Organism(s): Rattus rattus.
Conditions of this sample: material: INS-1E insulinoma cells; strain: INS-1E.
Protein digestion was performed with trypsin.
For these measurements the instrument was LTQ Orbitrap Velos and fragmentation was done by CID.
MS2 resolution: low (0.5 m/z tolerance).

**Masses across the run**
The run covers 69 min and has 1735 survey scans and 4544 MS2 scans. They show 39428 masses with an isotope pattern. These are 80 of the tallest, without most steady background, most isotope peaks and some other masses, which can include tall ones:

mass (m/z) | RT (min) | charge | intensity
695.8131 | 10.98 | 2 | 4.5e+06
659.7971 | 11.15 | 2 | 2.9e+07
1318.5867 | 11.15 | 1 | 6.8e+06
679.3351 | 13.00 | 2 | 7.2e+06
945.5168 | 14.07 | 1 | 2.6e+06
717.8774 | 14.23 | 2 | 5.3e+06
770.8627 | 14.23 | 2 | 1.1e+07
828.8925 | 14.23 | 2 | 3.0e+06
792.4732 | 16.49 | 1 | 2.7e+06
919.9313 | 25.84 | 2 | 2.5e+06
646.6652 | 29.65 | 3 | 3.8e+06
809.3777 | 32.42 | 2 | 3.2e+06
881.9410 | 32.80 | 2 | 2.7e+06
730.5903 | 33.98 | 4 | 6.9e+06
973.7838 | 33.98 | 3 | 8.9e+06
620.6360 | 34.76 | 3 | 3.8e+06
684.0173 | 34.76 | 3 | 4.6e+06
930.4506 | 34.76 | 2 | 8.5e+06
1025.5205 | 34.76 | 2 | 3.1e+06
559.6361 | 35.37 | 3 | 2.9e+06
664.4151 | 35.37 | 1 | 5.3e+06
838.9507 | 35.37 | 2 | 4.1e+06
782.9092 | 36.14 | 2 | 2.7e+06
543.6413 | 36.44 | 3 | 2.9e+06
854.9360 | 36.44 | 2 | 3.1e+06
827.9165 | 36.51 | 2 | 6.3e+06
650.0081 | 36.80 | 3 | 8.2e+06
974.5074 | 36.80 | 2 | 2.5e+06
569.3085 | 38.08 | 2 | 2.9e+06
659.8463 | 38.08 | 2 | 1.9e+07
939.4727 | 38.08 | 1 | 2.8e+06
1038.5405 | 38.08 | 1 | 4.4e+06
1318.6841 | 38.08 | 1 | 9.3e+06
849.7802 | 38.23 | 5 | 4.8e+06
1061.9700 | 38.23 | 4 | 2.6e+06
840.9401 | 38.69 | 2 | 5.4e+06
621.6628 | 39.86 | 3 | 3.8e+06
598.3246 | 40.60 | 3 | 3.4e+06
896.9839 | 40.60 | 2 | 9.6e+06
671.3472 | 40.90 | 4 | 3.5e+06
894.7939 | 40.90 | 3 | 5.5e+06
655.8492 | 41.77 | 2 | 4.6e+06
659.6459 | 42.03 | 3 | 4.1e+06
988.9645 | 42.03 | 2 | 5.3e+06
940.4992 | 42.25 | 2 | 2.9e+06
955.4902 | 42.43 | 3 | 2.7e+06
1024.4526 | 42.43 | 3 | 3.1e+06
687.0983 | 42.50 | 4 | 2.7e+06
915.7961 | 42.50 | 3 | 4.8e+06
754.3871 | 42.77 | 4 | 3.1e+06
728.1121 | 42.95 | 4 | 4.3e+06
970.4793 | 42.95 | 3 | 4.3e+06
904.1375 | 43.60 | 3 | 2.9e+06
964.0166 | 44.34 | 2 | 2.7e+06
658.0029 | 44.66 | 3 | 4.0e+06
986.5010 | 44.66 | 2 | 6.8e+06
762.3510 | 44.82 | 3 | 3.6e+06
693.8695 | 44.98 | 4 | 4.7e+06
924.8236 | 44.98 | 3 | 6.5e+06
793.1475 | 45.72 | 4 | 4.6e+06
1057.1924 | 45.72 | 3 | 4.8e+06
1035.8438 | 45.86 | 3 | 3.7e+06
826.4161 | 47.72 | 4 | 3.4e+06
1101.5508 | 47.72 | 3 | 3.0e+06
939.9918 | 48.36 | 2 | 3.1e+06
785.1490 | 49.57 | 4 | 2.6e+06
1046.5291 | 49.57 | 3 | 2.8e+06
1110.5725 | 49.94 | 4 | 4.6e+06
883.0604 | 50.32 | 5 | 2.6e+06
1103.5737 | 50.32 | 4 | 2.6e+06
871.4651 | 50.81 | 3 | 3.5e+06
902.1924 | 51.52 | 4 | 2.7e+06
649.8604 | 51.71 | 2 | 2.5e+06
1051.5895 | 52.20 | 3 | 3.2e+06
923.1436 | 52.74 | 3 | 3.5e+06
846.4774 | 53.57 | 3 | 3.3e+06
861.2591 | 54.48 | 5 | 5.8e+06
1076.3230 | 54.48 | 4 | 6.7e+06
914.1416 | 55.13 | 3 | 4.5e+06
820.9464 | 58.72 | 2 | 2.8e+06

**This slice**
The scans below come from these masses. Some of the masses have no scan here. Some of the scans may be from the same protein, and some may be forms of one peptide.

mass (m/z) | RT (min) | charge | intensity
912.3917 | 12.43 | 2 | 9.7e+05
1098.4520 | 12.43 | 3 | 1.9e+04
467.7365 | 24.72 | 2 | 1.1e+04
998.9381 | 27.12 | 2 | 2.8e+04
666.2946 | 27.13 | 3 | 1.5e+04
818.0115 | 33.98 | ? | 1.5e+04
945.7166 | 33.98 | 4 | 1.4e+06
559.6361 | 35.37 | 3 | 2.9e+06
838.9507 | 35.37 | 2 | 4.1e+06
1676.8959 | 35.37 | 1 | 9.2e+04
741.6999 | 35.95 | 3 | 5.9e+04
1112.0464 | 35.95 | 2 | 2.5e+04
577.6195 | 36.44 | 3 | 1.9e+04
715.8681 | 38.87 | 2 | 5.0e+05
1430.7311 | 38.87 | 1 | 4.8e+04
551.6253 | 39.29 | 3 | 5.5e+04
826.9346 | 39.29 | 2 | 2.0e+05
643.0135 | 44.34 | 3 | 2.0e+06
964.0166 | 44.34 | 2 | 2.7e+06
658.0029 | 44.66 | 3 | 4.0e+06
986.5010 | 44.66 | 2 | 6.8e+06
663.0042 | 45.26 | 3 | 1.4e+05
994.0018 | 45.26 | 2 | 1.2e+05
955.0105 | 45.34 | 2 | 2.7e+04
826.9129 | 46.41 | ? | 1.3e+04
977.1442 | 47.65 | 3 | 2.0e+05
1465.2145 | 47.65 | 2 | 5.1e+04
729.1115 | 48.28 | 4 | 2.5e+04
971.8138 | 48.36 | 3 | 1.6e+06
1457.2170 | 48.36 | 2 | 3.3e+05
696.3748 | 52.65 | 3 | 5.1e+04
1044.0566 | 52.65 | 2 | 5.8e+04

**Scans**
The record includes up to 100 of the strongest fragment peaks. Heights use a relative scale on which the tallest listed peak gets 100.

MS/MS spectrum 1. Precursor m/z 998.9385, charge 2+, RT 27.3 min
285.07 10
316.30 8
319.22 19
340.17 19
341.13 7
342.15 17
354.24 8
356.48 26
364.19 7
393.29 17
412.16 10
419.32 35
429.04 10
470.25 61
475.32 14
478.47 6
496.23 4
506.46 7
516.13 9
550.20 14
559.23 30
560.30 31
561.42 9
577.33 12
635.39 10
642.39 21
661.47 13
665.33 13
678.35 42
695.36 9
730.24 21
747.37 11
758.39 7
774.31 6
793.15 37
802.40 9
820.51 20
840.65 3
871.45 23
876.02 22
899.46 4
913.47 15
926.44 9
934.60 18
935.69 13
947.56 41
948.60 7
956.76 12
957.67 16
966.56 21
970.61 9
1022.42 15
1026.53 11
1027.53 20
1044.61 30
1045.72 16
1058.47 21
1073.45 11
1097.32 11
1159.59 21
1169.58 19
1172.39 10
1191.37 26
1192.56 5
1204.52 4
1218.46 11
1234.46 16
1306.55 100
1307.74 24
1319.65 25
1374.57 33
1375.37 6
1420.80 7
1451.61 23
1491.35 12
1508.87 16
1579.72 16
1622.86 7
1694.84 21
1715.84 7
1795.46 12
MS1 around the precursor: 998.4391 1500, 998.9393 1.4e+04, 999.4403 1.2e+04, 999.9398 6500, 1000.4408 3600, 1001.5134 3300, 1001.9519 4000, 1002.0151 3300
Marked peaks:
  1306.55 b9
  678.35 b4
  947.56 a6
  419.32 b1
  560.30 b3-17
  1044.61 b7-18
  559.23 b3-18
  1191.37 b8
  1319.65 y11
  1307.74 b9+i
  876.02 b13(2+)
  1159.59 y10
  820.51 b5-18
  1045.72 b7-18+i
  957.67 b6-18
  1022.42 y9
  661.47 b4-17
  577.33 b3
  561.42 b3-17+i
  506.46 b2
  1420.80 y12
  478.47 a2
  1192.56 b8+i
Ranking: {"(itraq8)-NSATC(cam)HSEDSDLEID": 0.99}
Source protein: Phosducin-like protein (Pdcl, Q63737, Rattus norvegicus)

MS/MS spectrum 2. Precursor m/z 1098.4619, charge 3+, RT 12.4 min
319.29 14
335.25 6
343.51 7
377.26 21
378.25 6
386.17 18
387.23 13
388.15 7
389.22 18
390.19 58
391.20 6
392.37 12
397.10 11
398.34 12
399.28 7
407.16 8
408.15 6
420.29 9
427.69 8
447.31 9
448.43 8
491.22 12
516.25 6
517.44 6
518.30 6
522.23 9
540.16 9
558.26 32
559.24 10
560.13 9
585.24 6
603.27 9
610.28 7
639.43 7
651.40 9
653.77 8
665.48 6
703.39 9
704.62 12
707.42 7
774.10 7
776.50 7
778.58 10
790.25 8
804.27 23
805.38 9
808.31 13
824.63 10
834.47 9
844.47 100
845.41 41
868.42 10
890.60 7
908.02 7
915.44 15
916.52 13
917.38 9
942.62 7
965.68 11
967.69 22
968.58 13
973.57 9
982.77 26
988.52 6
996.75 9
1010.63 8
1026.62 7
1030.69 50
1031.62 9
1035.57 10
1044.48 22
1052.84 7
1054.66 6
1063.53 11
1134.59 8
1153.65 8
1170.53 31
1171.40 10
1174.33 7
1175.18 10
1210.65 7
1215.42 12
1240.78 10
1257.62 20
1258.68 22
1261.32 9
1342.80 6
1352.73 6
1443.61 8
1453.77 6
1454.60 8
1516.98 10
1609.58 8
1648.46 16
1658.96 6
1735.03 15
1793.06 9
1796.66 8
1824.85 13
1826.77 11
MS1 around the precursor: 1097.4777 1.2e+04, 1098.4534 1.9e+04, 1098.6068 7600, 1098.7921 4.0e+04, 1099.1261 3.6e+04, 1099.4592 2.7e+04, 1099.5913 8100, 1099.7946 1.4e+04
Marked peaks:
  844.47 b20(2+)
  390.19 b3
  1030.69 y11
  982.77 y21(2+)
  804.27 y16(2+)
  1257.62 y13
  1735.03 y18
  319.29 b2
  1824.85 b21
  1240.78 y13-17
  973.57 y10
  1031.62 y11+i
  1174.33 y26(2+)
  1054.66 b24(2+)
  1453.77 b32(2+)
  391.20 b3+i
Ranking: {"(ac)-M(ox)EAPGSGSGDGGGDPGGDGAHPDARGPSSGPC(cam)AAAR": 0.90}
Source protein: Phosphatidylinositol 3,4,5-trisphosphate-dependent Rac exchanger 1 protein (Prex1, A0A8I6GLR6, Rattus norvegicus)

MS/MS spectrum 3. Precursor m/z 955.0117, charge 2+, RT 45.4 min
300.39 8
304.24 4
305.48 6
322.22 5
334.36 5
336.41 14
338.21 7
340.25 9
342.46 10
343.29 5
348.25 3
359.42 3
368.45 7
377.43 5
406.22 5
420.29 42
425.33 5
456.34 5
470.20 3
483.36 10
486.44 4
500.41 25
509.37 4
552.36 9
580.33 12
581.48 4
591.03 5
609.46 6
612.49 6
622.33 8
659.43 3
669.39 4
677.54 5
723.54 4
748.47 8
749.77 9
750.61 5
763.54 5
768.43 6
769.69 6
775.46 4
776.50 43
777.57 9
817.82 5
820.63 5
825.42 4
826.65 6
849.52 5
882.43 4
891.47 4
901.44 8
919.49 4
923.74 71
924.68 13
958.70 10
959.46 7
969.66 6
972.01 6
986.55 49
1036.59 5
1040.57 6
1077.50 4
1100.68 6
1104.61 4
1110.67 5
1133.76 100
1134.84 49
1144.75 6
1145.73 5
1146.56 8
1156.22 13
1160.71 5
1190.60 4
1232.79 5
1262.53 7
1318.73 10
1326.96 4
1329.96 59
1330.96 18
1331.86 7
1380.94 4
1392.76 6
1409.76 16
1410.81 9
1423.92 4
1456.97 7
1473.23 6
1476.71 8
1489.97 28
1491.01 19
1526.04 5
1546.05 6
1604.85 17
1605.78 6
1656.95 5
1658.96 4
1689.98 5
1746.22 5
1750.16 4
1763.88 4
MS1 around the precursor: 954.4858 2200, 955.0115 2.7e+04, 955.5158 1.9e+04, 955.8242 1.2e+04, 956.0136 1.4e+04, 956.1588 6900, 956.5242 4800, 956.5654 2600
Marked peaks:
  1133.76 y11
  923.74 y9
  1329.96 y13
  986.55 b6
  1134.84 y11+i
  776.50 b4
  420.29 b1
  1489.97 y14
  500.41 y4
  1491.01 y14+i
  1330.96 y13+i
  1409.76 b11
  924.68 y9+i
  580.33 b2
  483.36 y4-17
  958.70 a6
  552.36 a2
  1410.81 b11+i
  777.57 b4+i
  748.47 a4
  826.65 y8
  1036.59 y10
  677.54 b3
  1232.79 y12
  581.48 b2+i
  659.43 b3-18
Ranking: {"(itraq8)-DC(cam)PVPLPGD(-h2o)GDLLVR": 0.45, "(itraq8)-DC(cam)PVPLPGDGD(-h2o)LLVR": 0.45}
Source protein: 15-oxoprostaglandin 13-reductase (Ptgr3, D4A264, Rattus norvegicus)

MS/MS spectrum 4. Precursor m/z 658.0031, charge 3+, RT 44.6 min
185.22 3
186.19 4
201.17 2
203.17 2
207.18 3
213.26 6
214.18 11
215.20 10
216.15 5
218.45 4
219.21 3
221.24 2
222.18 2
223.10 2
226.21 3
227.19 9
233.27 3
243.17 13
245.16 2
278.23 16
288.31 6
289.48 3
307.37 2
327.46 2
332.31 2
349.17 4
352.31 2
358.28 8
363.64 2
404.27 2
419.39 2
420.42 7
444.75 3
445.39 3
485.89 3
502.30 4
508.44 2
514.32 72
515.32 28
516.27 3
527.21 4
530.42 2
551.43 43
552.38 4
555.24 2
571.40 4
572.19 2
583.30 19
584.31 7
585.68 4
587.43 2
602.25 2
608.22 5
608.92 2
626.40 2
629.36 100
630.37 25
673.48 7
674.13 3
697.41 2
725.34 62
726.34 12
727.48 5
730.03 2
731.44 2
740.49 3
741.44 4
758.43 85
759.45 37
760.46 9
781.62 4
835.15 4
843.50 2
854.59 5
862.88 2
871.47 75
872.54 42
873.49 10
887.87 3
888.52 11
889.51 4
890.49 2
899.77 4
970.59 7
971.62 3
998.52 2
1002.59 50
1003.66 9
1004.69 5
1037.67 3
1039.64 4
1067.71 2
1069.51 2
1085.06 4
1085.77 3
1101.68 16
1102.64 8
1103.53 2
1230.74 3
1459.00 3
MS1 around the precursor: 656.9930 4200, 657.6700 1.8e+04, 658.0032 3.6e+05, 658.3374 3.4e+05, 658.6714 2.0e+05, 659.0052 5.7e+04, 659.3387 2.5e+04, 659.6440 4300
Marked peaks:
  629.36 y5
  758.43 y6
  871.47 y7
  514.32 y4
  725.34 b4
  1002.59 b6
  551.43 b7(2+)
  872.54 y7+i
  759.45 y6+i
  515.32 y4+i
  630.37 y5+i
  583.30 b2
  1101.68 b7
  726.34 b4+i
  888.52 b5
  1003.66 b6+i
  1102.64 b7+i
  970.59 y8
  584.31 b2+i
  288.31 y2
  741.44 y6-17
  889.51 b5+i
  740.49 y6-18
  485.89 y8(2+)
  971.62 y8+i
  626.40 a3
  697.41 a4
Ranking: {"(itraq8)-DYAAYNVLEDPELR": 0.99}
Source protein: Glutaredoxin-related protein 5, mitochondrial (Glrx5, D4ADD7, Rattus norvegicus)

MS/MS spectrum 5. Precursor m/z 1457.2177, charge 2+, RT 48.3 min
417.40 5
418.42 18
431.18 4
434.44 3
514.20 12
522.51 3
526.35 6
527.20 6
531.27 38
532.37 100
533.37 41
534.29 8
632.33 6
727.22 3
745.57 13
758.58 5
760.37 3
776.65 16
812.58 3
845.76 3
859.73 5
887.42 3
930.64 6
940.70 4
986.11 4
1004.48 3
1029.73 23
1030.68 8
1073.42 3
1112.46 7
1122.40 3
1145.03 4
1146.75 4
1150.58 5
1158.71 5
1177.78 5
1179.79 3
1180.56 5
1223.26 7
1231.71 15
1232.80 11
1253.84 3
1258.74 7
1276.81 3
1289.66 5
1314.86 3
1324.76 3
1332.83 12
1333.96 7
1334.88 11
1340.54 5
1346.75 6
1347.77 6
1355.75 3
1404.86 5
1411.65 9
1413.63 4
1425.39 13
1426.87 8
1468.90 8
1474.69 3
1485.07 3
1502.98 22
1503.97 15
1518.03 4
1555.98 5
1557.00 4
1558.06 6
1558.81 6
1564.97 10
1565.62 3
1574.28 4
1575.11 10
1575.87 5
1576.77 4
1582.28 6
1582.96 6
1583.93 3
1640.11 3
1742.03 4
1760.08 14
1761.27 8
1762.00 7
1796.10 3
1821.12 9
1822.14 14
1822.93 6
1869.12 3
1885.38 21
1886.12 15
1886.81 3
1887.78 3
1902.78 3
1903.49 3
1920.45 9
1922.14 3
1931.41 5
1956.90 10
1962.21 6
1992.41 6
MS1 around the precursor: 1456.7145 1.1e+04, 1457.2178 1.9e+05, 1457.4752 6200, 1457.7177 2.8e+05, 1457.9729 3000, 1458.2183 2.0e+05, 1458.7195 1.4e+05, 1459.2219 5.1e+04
Marked peaks:
  532.37 b2
  533.37 b2+i
  531.27 y4
  1029.73 y9
  1502.98 y14
  418.42 b1
  776.65 b4
  1503.97 y14+i
  1231.71 y11
  1760.08 y17
  745.57 y6
  1332.83 y12
  1232.80 y11+i
  1564.97 b12-17
  1411.65 b10
  1468.90 b11
  1030.68 y9+i
  1761.27 y17+i
  1333.96 y12+i
  632.33 y5
  758.58 b4-18
  417.40 y3
  1555.98 y15-18
  940.70 y8-18
  1314.86 y12-18
Ranking: {"(itraq8)-LNEDM(ox)AC(cam)SVAGITSDANVLTNELR": 0.99}
Source protein: Proteasome subunit alpha type-4 (Psma4, P21670, Rattus norvegicus)

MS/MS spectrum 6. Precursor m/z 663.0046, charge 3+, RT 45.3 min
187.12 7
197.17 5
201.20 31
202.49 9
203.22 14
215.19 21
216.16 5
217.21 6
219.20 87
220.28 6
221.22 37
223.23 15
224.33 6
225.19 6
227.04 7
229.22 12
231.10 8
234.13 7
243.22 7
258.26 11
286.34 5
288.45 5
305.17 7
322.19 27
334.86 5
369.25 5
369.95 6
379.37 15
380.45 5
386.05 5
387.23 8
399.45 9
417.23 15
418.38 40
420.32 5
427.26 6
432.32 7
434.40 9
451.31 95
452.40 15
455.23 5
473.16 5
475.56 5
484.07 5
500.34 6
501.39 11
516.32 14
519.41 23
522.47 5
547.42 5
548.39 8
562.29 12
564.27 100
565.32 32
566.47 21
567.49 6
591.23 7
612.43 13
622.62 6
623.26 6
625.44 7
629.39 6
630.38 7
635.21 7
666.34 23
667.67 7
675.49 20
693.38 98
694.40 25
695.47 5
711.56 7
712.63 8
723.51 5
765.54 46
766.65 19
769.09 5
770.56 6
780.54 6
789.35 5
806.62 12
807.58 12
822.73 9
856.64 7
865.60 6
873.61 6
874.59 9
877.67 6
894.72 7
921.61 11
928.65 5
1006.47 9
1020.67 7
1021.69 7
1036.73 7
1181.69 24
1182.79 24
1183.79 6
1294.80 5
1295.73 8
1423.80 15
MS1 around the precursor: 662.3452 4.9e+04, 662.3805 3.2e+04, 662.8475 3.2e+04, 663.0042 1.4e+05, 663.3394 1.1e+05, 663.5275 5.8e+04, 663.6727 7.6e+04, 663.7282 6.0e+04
Marked peaks:
  564.27 y4
  693.38 y5
  451.31 y3
  765.54 b4
  418.38 b1
  565.32 y4+i
  322.19 y2
  694.40 y5+i
  1181.69 b8
  666.34 b3
  519.41 b2
  766.65 b4+i
  452.40 y3+i
  1423.80 b10
  806.62 y6
  501.39 b2-18
  921.61 y7
  305.17 y2-17
  1294.80 b9
  769.09 b11(2+)
Ranking: {"(itraq8)-LTFVGEDDIEIEM(ox)R": 0.99}
Source protein: Tudor and KH domain-containing protein (Tdrkh, A6K2Q7, Rattus norvegicus)

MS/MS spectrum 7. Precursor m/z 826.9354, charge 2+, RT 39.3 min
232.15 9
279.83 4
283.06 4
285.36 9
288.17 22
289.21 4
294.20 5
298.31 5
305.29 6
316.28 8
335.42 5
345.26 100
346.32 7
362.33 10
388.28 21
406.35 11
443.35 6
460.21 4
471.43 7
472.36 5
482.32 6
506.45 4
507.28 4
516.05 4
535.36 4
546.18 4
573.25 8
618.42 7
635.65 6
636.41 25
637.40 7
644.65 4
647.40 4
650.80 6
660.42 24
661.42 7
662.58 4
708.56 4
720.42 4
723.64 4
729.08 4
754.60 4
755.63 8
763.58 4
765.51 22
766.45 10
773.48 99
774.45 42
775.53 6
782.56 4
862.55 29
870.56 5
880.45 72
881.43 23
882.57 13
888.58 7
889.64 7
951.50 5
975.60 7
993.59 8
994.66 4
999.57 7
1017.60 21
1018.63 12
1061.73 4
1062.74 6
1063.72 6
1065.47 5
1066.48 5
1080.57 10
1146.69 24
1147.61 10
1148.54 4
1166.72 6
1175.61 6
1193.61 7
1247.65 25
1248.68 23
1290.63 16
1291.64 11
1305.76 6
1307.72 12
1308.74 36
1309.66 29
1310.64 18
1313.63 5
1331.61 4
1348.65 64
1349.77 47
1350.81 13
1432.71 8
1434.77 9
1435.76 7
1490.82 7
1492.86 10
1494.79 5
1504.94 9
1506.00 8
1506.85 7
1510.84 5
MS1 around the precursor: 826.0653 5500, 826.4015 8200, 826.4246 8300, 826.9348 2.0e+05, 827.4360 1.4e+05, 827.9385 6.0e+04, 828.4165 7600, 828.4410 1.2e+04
Marked peaks:
  345.26 y3
  773.48 y7
  880.45 b5
  774.45 y7+i
  1308.74 b9
  862.55 b5-18
  1309.66 b9+i
  636.41 b3
  1247.65 y11
  1146.69 y10
  660.42 y6
  1248.68 y11+i
  881.43 b5+i
  765.51 b4
  1017.60 y9
  1290.63 b9-18
  1018.63 y9+i
  1291.64 b9-18+i
  406.35 b1
  1080.57 b7
  1147.61 y10+i
  766.45 b4+i
  232.15 y2
  993.59 b6
  888.58 y8
  999.57 y9-18
  975.60 b6-18
  661.42 y6+i
  637.40 b3+i
  1193.61 b8
  618.42 b3-18
  443.35 y4-17
  1175.61 b8-18
  870.56 y8-18
  460.21 y4
  994.66 b6+i
  507.28 b2
Ranking: {"(itraq8)-TTEEDLSIDIGR": 0.99}
Source protein: Very low-density lipoprotein receptor (Vldlr, P98166, Rattus norvegicus)

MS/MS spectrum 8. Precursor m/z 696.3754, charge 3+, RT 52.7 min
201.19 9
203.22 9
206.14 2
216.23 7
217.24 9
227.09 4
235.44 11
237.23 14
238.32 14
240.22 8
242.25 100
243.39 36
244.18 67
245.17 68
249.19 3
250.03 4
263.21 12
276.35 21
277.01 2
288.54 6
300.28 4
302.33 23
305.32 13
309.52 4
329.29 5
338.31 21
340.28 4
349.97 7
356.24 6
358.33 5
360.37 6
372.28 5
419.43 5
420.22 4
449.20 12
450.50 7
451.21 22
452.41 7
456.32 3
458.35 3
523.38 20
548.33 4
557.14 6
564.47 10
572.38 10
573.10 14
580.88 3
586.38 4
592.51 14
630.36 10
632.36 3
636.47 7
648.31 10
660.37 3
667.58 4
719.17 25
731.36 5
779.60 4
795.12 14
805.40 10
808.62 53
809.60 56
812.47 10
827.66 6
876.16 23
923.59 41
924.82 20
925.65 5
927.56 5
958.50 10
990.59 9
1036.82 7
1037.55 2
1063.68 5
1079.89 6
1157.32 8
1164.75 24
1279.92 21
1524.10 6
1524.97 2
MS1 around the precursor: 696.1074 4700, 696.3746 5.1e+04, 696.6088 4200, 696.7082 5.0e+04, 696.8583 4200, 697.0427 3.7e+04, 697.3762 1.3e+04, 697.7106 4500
Marked peaks:
  808.62 y6
  923.59 y7 or b5
  1164.75 y9 or b7
  338.31 y2
  648.31 b3
  564.47 y4
  630.36 b3-18
  356.24 y5(2+)
Ranking: {"(itraq8)-DLDFQLQDPFLLYR": 0.99}
Source protein: 5'-(N(7)-methylguanosine 5'-triphospho)-[mRNA] hydrolase (Dcp1b, D3ZZJ7, Rattus norvegicus)

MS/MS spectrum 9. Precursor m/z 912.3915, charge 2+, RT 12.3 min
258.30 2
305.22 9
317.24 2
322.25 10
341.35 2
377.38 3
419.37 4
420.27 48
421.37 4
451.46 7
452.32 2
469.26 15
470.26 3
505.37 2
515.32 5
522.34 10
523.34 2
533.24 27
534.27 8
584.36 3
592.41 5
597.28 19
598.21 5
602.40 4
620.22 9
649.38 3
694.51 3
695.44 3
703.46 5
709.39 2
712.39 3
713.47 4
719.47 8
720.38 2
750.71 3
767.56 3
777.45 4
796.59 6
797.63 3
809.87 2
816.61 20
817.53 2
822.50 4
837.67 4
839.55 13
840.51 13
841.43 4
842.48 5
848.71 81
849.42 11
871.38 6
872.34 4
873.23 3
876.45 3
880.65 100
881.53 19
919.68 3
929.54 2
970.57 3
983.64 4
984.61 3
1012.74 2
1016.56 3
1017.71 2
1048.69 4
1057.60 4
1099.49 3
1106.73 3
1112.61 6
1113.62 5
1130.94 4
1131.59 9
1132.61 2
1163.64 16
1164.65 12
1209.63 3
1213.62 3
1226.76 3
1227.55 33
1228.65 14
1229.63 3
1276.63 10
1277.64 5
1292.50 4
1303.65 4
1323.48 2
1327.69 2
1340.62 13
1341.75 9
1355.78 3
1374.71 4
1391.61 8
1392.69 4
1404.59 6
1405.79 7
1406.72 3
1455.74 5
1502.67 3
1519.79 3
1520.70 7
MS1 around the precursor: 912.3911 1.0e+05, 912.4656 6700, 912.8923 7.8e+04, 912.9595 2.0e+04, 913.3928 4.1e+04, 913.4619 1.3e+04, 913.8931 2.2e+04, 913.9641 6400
Marked peaks:
  420.27 b1
  1227.55 b8
  533.24 b2
  597.28 y4
  469.26 y3
  1228.65 b8+i
  620.22 b3
  534.27 b2+i
  1112.61 b7
  1404.59 y11
  598.21 y4+i
  515.32 b2-18
  592.41 a3
  602.40 b3-18
  767.56 b4
  712.39 y5
  1209.63 b8-18
  470.26 y3+i
  505.37 a2
Ranking: {"(itraq8)-DLSM(ox)SEEDQM(diox)MR": 0.45, "(itraq8)-DLSM(ox)SEEDQMM(diox)R": 0.40}
Source protein: E3 ubiquitin-protein ligase HUWE1 (Huwe1, P51593, Rattus norvegicus)

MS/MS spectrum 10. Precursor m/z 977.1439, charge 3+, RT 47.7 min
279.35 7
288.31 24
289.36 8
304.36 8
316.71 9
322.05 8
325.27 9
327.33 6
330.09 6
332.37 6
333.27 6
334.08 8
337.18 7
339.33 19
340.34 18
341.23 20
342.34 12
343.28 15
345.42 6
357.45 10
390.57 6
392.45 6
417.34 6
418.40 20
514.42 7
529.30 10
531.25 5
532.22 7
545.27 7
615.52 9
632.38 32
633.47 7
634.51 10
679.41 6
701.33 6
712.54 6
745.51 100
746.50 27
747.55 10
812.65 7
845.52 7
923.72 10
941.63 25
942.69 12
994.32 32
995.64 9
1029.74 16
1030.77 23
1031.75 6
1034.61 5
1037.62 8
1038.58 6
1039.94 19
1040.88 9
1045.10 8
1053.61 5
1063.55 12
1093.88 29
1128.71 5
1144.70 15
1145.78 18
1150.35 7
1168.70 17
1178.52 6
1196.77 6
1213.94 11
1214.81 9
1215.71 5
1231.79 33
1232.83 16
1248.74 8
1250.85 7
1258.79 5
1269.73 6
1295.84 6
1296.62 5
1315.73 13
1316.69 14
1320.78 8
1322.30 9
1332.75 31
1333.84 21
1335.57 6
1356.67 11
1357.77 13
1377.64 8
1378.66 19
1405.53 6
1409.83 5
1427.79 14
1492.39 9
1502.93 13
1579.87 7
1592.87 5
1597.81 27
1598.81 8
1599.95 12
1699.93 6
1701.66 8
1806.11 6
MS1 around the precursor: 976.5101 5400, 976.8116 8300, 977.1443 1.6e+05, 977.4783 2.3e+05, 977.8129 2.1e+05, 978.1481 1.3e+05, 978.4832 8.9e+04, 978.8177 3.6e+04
Against scan 5, the neutral mass is about 15.99 Da heavier. Shared peaks include that scan's y3, y4, y5, y6, y9, y11, y12 and y14. Shifted by that mass: that scan's b10 to 1427.79.
Marked peaks:
  745.51 y6
  1231.79 y11
  632.38 y5
  1332.75 y12
  1597.81 b12
  746.50 y6+i
  941.63 y8-17
  288.31 y2
  1333.84 y12+i
  418.40 b1
  1232.83 y11+i
  1029.74 y9
  1144.70 y10
  1427.79 b10
  1315.73 y12-17
  1502.93 y14
  942.69 y8-17+i
  1356.67 b9
  316.71 y5(2+)
  1598.81 b12+i
  1579.87 b12-18
  417.34 y3
  1409.83 b10-18
  1034.61 b17-18(2+)
  531.25 y4
Ranking: {"(itraq8)-LNEDM(diox)AC(cam)SVAGITSDANVLTNELR": 0.85, "other": 0.15}
Source protein: Proteasome subunit alpha type-4 (Psma4, P21670, Rattus norvegicus)

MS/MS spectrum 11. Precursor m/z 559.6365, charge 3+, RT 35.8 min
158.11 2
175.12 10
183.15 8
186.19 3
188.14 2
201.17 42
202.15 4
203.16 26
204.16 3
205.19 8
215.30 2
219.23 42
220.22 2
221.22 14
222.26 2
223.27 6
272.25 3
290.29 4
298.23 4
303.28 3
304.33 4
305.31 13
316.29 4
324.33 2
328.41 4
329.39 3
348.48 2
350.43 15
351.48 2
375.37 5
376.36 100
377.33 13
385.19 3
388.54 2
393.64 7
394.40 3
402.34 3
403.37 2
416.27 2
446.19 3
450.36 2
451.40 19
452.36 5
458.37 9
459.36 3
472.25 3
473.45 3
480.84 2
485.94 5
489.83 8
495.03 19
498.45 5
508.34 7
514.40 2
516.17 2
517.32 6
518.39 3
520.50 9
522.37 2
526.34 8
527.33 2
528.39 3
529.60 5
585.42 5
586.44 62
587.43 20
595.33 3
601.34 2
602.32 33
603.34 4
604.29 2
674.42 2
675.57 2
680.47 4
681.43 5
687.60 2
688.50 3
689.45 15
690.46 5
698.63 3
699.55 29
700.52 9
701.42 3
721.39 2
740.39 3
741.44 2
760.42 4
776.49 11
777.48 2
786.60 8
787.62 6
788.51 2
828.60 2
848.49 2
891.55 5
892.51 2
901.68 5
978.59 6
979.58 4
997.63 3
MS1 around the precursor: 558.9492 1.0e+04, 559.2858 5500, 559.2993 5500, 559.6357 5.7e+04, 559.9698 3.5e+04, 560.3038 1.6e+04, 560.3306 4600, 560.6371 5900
Marked peaks:
  586.44 y11(2+)
  602.32 y5
  699.55 y6
  350.43 y6(2+)
  776.49 a5
  175.12 y1
  700.52 y6+i
  489.83 b7(2+)
  978.59 b7
  891.55 b6
  979.58 b7+i
  603.34 y5+i
  892.51 b6+i
Ranking: {"(itraq8)-NSSPNSSPRTLGR": 0.95}
Source protein: ubiquitinyl hydrolase 1 (Usp32, A0ABK0LXJ2, Rattus norvegicus)

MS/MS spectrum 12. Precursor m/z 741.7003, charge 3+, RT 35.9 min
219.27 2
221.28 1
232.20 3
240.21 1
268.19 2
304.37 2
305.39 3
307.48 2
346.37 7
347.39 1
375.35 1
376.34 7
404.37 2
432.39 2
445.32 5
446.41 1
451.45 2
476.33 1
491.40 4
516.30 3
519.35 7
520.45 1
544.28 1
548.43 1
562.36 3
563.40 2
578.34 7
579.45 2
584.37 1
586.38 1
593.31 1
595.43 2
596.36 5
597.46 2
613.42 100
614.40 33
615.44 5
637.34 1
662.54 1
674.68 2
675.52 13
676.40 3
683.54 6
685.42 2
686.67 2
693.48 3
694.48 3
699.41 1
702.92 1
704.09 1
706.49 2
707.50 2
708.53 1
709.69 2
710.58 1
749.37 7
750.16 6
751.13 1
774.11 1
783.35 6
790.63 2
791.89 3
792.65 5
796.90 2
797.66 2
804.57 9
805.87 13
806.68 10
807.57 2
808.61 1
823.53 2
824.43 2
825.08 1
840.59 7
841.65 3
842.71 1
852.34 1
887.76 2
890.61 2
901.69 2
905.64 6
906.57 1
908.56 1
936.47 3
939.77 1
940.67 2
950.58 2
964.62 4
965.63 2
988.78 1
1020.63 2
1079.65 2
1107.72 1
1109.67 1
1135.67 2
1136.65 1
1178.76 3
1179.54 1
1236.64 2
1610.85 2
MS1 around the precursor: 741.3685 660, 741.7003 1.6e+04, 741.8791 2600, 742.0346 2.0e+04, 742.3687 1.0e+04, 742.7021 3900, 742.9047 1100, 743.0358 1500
Marked peaks:
  613.42 y6
  614.40 y6+i
  805.87 b13(2+)
  675.52 b4
  804.57 b5
  749.37 b12(2+)
  346.37 y3
  840.59 y9
  683.54 b10-18(2+)
  905.64 b6
  445.32 y4
  596.36 y6-17
  491.40 b2
  562.36 b3
  841.65 y9+i
  232.20 y2
  676.40 b4+i
  516.30 y5
  1135.67 b8
  595.43 y6-18
  1610.85 b13
  597.46 y6-17+i
  1136.65 b8+i
  446.41 y4+i
  906.57 b6+i
Ranking: {"(itraq8)-GEAIETDDTM(ox)GGIPAVNGR": 0.99}
Source protein: Phosphatidylinositol 4-phosphate 5-kinase type-1 gamma (Pip5k1c, Q5I6B8, Rattus norvegicus)

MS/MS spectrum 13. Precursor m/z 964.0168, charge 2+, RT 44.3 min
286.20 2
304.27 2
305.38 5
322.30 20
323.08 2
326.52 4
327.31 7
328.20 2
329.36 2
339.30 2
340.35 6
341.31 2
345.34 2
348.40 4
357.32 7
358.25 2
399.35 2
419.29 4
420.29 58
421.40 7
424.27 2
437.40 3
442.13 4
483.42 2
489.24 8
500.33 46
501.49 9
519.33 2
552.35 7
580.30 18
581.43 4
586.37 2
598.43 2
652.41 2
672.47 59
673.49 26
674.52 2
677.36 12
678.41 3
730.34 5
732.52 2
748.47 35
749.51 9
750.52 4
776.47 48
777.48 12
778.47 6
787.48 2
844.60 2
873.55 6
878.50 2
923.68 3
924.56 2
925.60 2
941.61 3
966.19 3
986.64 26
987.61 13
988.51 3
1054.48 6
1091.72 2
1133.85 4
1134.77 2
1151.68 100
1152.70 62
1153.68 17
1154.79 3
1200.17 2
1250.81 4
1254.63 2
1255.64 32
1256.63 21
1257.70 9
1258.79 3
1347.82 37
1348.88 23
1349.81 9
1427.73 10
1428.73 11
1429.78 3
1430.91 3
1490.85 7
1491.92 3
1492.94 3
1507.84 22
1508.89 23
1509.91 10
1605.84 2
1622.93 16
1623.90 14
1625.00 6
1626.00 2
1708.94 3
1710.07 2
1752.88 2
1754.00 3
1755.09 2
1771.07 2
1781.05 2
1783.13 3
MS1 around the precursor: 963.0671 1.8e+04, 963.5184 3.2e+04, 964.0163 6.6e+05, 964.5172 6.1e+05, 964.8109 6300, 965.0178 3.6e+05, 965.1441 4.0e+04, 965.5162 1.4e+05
Marked peaks:
  1151.68 y11
  1152.70 y11+i
  672.47 y6
  420.29 b1
  776.47 b4
  500.33 y4
  1347.82 y13
  748.47 a4
  1255.64 b9
  986.64 b6
  673.49 y6+i
  1348.88 y13+i
  1508.89 y14+i
  1507.84 y14
  1256.63 b9+i
  580.30 b2
  987.61 b6+i
  777.48 b4+i
  677.36 b3
  1428.73 b11+i
  1427.73 b11
  501.49 y4+i
  421.40 b1+i
  1490.85 y14-17
  552.35 a2
  873.55 b5
  581.43 b2+i
  1250.81 y12
  923.68 y9-18
  678.41 b3+i
  1491.92 y14-17+i
  941.61 y9
  844.60 y8
  787.48 y7
  1752.88 b14
  598.43 y5-17
Ranking: {"(itraq8)-DC(cam)PVPLPGDGDLLVR": 0.99}
Source protein: 15-oxoprostaglandin 13-reductase (Ptgr3, D4A264, Rattus norvegicus)

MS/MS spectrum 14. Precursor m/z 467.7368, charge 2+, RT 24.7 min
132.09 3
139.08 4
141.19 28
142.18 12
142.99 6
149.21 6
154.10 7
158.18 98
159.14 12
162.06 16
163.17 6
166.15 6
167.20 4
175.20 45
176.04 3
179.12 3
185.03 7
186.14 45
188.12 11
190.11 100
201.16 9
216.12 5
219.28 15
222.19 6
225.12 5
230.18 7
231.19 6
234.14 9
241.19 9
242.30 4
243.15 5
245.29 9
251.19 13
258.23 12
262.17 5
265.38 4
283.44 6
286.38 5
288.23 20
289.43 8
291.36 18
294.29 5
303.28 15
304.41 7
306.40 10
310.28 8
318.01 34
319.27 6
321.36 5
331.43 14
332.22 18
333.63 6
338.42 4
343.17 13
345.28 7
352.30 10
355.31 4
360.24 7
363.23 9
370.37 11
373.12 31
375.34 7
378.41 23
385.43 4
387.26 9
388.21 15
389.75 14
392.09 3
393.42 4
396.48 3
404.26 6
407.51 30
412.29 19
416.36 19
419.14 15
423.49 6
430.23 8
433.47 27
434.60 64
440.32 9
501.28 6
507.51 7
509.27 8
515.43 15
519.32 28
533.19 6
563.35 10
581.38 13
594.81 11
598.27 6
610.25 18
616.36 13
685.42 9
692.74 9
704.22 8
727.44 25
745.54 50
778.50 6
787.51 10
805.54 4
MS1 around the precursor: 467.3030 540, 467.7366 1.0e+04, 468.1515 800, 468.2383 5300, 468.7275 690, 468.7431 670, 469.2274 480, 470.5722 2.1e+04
Marked peaks:
  190.11 b1
  158.18 y1-17
  745.54 y6
  175.20 y1
  373.12 y6(2+)
  519.32 b4
  288.23 y2
  416.36 y3
  162.06 a1
  515.43 y4
  616.36 y5
  258.23 y4(2+)
  319.27 b2
  501.28 b4-18
Ranking: {"(ac)-M(ox)ETVQLR": 0.70, "other": 0.30}
Source protein: Serine/threonine-protein kinase 4 (Stk4, A6JX59, Rattus norvegicus), if the peptide is right

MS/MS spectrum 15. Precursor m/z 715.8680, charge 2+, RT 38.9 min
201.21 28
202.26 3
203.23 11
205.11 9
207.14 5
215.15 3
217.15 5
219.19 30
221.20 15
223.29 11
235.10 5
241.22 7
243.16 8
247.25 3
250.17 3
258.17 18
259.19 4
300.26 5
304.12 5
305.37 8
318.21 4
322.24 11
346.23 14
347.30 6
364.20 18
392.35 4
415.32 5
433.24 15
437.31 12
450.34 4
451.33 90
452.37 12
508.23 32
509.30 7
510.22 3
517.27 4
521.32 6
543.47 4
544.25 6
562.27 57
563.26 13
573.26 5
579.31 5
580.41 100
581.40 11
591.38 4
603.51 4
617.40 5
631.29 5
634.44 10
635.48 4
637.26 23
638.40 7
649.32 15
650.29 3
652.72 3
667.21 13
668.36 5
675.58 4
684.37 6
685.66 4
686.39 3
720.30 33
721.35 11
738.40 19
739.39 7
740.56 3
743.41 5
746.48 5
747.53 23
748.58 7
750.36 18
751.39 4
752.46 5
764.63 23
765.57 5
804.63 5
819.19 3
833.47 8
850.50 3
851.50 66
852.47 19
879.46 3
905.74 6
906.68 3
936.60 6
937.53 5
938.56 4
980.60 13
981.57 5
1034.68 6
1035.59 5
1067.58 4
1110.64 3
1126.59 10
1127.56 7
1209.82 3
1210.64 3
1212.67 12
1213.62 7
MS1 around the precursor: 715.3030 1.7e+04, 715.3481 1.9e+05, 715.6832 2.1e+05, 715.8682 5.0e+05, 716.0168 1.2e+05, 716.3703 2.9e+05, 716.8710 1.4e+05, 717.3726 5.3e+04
Marked peaks:
  580.41 y2
  451.33 y1 or b4
  851.50 y5 or b8
  562.27 b5-18
  720.30 b7-18
  747.53 y4-17
  764.63 y4
  738.40 b7
  364.20 b3
  433.24 b4-18
  649.32 b6-18
  346.23 b3-18
  563.26 b5-18+i
  667.21 b6
  980.60 y6 or b9
  721.35 b7-18+i
  581.40 y2+i
  833.47 b8-18
  748.58 y4-17+i
  739.39 b7+i
  668.36 b6+i
  217.15 b2
  765.57 y4+i
  1067.58 y7
  675.58 y3-18
  650.29 b6-18+i
Ranking: {"(ac)-SSFSESALEK(itraq8)": 0.99}
Source protein: Regulation of nuclear pre-mRNA domain-containing protein (Rprd1b, B5DEK0, Rattus norvegicus)

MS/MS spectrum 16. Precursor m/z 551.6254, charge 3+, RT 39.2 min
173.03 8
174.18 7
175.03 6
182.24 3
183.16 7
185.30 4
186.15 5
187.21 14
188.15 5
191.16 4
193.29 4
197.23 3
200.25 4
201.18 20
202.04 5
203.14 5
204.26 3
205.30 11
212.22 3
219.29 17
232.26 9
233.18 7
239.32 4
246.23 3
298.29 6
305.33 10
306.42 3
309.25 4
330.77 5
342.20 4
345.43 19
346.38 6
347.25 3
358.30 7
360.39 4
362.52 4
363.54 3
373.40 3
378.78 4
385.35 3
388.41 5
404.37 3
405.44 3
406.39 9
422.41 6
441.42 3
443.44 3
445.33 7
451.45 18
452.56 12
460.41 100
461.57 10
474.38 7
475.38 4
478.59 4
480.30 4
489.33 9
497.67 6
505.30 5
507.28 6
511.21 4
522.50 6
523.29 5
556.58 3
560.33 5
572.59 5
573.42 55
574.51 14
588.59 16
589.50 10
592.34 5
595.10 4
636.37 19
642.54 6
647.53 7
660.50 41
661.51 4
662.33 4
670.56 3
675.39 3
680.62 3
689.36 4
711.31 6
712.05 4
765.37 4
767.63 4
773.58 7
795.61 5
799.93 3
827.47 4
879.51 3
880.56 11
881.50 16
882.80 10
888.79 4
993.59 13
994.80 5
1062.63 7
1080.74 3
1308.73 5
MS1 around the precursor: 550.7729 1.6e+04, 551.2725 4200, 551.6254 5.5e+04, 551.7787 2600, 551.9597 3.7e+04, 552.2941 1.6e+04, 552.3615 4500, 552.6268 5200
The same neutral mass as scan 7, at another charge and at about the same time. Recurring here: scan 7's b6, b7, b9, y2, y3, y4, y6 and y7.
Marked peaks:
  460.41 y4
  573.42 y5
  660.50 y6
  345.43 y3
  636.37 b3
  588.59 b8-18(2+)
  574.51 y5+i
  993.59 b6
  880.56 b5
  461.57 y4+i
  232.26 y2
  406.39 b1
  489.33 b2-18
  1062.63 b7-18
  773.58 y7
  330.77 y6(2+)
  1308.73 b9
  661.51 y6+i
  1080.74 b7
Ranking: {"(itraq8)-TTEEDLSIDIGR": 0.99}
Source protein: Very low-density lipoprotein receptor (Vldlr, P98166, Rattus norvegicus)

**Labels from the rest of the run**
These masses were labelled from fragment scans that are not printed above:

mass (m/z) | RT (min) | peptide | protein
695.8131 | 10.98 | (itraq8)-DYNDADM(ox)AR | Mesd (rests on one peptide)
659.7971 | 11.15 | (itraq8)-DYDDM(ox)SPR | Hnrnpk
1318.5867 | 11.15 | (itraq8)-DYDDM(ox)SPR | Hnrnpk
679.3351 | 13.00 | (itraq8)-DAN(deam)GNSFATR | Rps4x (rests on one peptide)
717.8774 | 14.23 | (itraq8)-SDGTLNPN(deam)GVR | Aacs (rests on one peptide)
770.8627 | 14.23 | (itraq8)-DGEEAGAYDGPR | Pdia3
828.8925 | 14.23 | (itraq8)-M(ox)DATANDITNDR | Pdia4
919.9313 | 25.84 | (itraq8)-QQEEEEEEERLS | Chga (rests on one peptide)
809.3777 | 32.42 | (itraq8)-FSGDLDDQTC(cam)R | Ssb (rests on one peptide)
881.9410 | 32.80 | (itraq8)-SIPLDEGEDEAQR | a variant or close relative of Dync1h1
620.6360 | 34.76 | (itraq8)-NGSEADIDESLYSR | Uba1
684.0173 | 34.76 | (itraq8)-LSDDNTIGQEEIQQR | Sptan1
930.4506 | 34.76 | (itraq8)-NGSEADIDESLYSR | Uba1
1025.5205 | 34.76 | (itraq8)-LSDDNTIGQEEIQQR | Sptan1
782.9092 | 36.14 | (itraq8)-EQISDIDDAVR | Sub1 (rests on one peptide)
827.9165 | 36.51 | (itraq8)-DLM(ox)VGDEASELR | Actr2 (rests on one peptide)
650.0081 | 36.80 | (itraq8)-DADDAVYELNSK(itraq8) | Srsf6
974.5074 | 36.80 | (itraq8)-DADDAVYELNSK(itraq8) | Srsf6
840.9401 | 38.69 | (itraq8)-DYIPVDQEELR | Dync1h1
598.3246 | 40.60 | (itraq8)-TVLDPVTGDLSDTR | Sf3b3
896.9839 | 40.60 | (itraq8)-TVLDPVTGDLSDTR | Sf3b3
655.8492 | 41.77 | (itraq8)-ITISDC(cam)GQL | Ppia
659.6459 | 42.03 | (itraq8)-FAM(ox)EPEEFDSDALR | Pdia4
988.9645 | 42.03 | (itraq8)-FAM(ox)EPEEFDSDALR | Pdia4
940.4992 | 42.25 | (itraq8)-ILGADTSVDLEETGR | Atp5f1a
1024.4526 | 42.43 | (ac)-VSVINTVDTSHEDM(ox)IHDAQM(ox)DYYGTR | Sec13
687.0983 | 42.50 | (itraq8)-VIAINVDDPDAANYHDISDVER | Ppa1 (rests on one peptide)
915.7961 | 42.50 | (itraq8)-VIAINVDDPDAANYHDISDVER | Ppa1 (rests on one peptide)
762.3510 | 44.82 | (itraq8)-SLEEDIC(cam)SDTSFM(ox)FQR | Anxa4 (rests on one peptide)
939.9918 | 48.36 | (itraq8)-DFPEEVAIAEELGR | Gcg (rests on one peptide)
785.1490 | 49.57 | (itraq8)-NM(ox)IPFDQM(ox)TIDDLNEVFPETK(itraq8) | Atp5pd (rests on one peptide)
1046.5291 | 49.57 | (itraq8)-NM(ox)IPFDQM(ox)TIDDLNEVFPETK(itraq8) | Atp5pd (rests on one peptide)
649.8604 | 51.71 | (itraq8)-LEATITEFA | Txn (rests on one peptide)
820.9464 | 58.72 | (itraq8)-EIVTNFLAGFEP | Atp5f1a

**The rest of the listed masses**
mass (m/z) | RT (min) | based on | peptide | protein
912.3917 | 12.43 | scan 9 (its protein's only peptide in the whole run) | (itraq8)-DLSM(ox)SEEDQM(diox)MR (site uncertain) | Huwe1 (rests on one peptide)
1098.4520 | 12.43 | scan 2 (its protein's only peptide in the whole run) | (ac)-M(ox)EAPGSGSGDGGGDPGGDGAHPDARGPSSGPC(cam)AAAR | Prex1 (rests on one peptide)
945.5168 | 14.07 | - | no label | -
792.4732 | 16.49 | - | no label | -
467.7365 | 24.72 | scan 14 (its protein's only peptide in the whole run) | (ac)-M(ox)ETVQLR (uncertain) | Stk4, if the peptide is right (rests on one peptide)
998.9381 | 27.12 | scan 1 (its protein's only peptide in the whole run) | (itraq8)-NSATC(cam)HSEDSDLEID | Pdcl (rests on one peptide)
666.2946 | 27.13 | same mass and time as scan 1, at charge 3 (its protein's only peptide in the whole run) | (itraq8)-NSATC(cam)HSEDSDLEID | Pdcl (rests on one peptide)
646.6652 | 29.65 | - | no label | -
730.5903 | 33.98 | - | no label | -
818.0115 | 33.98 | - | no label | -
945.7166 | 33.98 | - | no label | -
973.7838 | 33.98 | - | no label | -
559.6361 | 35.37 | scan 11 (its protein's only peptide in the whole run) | (itraq8)-NSSPNSSPRTLGR | Usp32 (rests on one peptide)
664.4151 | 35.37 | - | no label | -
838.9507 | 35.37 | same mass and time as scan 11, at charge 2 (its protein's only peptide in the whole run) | (itraq8)-NSSPNSSPRTLGR | Usp32 (rests on one peptide)
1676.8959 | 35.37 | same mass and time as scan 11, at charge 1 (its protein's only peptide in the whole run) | (itraq8)-NSSPNSSPRTLGR | Usp32 (rests on one peptide)
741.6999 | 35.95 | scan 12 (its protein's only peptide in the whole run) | (itraq8)-GEAIETDDTM(ox)GGIPAVNGR | Pip5k1c (rests on one peptide)
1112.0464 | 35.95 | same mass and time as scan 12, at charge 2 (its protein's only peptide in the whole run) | (itraq8)-GEAIETDDTM(ox)GGIPAVNGR | Pip5k1c (rests on one peptide)
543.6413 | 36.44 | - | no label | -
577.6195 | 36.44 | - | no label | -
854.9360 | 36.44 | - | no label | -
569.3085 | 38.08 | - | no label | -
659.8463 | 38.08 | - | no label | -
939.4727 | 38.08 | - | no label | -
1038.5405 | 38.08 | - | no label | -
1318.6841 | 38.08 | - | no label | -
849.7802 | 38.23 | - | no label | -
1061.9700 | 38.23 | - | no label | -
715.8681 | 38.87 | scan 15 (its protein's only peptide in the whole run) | (ac)-SSFSESALEK(itraq8) | Rprd1b (rests on one peptide)
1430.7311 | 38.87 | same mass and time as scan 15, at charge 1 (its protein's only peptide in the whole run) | (ac)-SSFSESALEK(itraq8) | Rprd1b (rests on one peptide)
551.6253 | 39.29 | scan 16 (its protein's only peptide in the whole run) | (itraq8)-TTEEDLSIDIGR | Vldlr (rests on one peptide)
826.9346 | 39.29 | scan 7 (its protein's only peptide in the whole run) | (itraq8)-TTEEDLSIDIGR | Vldlr (rests on one peptide)
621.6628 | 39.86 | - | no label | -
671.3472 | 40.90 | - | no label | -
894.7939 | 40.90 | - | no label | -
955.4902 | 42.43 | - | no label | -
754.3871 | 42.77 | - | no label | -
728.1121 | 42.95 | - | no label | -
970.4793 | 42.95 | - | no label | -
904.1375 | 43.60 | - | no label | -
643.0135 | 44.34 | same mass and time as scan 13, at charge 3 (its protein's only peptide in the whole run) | (itraq8)-DC(cam)PVPLPGDGDLLVR | Ptgr3 (rests on one peptide)
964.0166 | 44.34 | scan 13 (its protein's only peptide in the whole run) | (itraq8)-DC(cam)PVPLPGDGDLLVR | Ptgr3 (rests on one peptide)
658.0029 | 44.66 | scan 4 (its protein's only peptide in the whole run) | (itraq8)-DYAAYNVLEDPELR | Glrx5 (rests on one peptide)
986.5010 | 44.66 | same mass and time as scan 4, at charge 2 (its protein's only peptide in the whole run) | (itraq8)-DYAAYNVLEDPELR | Glrx5 (rests on one peptide)
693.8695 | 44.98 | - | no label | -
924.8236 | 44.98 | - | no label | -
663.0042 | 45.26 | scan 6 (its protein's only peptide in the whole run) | (itraq8)-LTFVGEDDIEIEM(ox)R | Tdrkh (rests on one peptide)
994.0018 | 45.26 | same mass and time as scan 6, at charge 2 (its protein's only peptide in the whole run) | (itraq8)-LTFVGEDDIEIEM(ox)R | Tdrkh (rests on one peptide)
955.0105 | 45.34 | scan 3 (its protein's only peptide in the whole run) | (itraq8)-DC(cam)PVPLPGD(-h2o)GDLLVR (site uncertain) | Ptgr3 (rests on one peptide)
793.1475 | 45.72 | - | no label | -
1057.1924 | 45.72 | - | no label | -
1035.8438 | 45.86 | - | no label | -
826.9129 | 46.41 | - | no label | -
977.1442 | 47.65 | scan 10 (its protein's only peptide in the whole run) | (itraq8)-LNEDM(diox)AC(cam)SVAGITSDANVLTNELR | Psma4 (rests on one peptide)
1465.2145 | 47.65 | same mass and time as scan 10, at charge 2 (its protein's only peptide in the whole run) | (itraq8)-LNEDM(diox)AC(cam)SVAGITSDANVLTNELR | Psma4 (rests on one peptide)
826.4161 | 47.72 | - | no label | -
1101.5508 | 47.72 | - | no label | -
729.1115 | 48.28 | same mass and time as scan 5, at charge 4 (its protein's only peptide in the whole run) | (itraq8)-LNEDM(ox)AC(cam)SVAGITSDANVLTNELR | Psma4 (rests on one peptide)
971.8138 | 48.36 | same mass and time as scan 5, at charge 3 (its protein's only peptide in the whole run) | (itraq8)-LNEDM(ox)AC(cam)SVAGITSDANVLTNELR | Psma4 (rests on one peptide)
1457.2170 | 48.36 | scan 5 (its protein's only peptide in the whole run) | (itraq8)-LNEDM(ox)AC(cam)SVAGITSDANVLTNELR | Psma4 (rests on one peptide)
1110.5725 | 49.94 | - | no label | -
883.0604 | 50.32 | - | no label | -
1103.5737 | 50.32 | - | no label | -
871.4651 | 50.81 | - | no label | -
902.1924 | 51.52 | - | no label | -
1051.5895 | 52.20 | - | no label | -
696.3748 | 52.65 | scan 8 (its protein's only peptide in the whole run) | (itraq8)-DLDFQLQDPFLLYR | Dcp1b (rests on one peptide)
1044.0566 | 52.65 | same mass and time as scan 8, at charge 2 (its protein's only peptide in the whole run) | (itraq8)-DLDFQLQDPFLLYR | Dcp1b (rests on one peptide)
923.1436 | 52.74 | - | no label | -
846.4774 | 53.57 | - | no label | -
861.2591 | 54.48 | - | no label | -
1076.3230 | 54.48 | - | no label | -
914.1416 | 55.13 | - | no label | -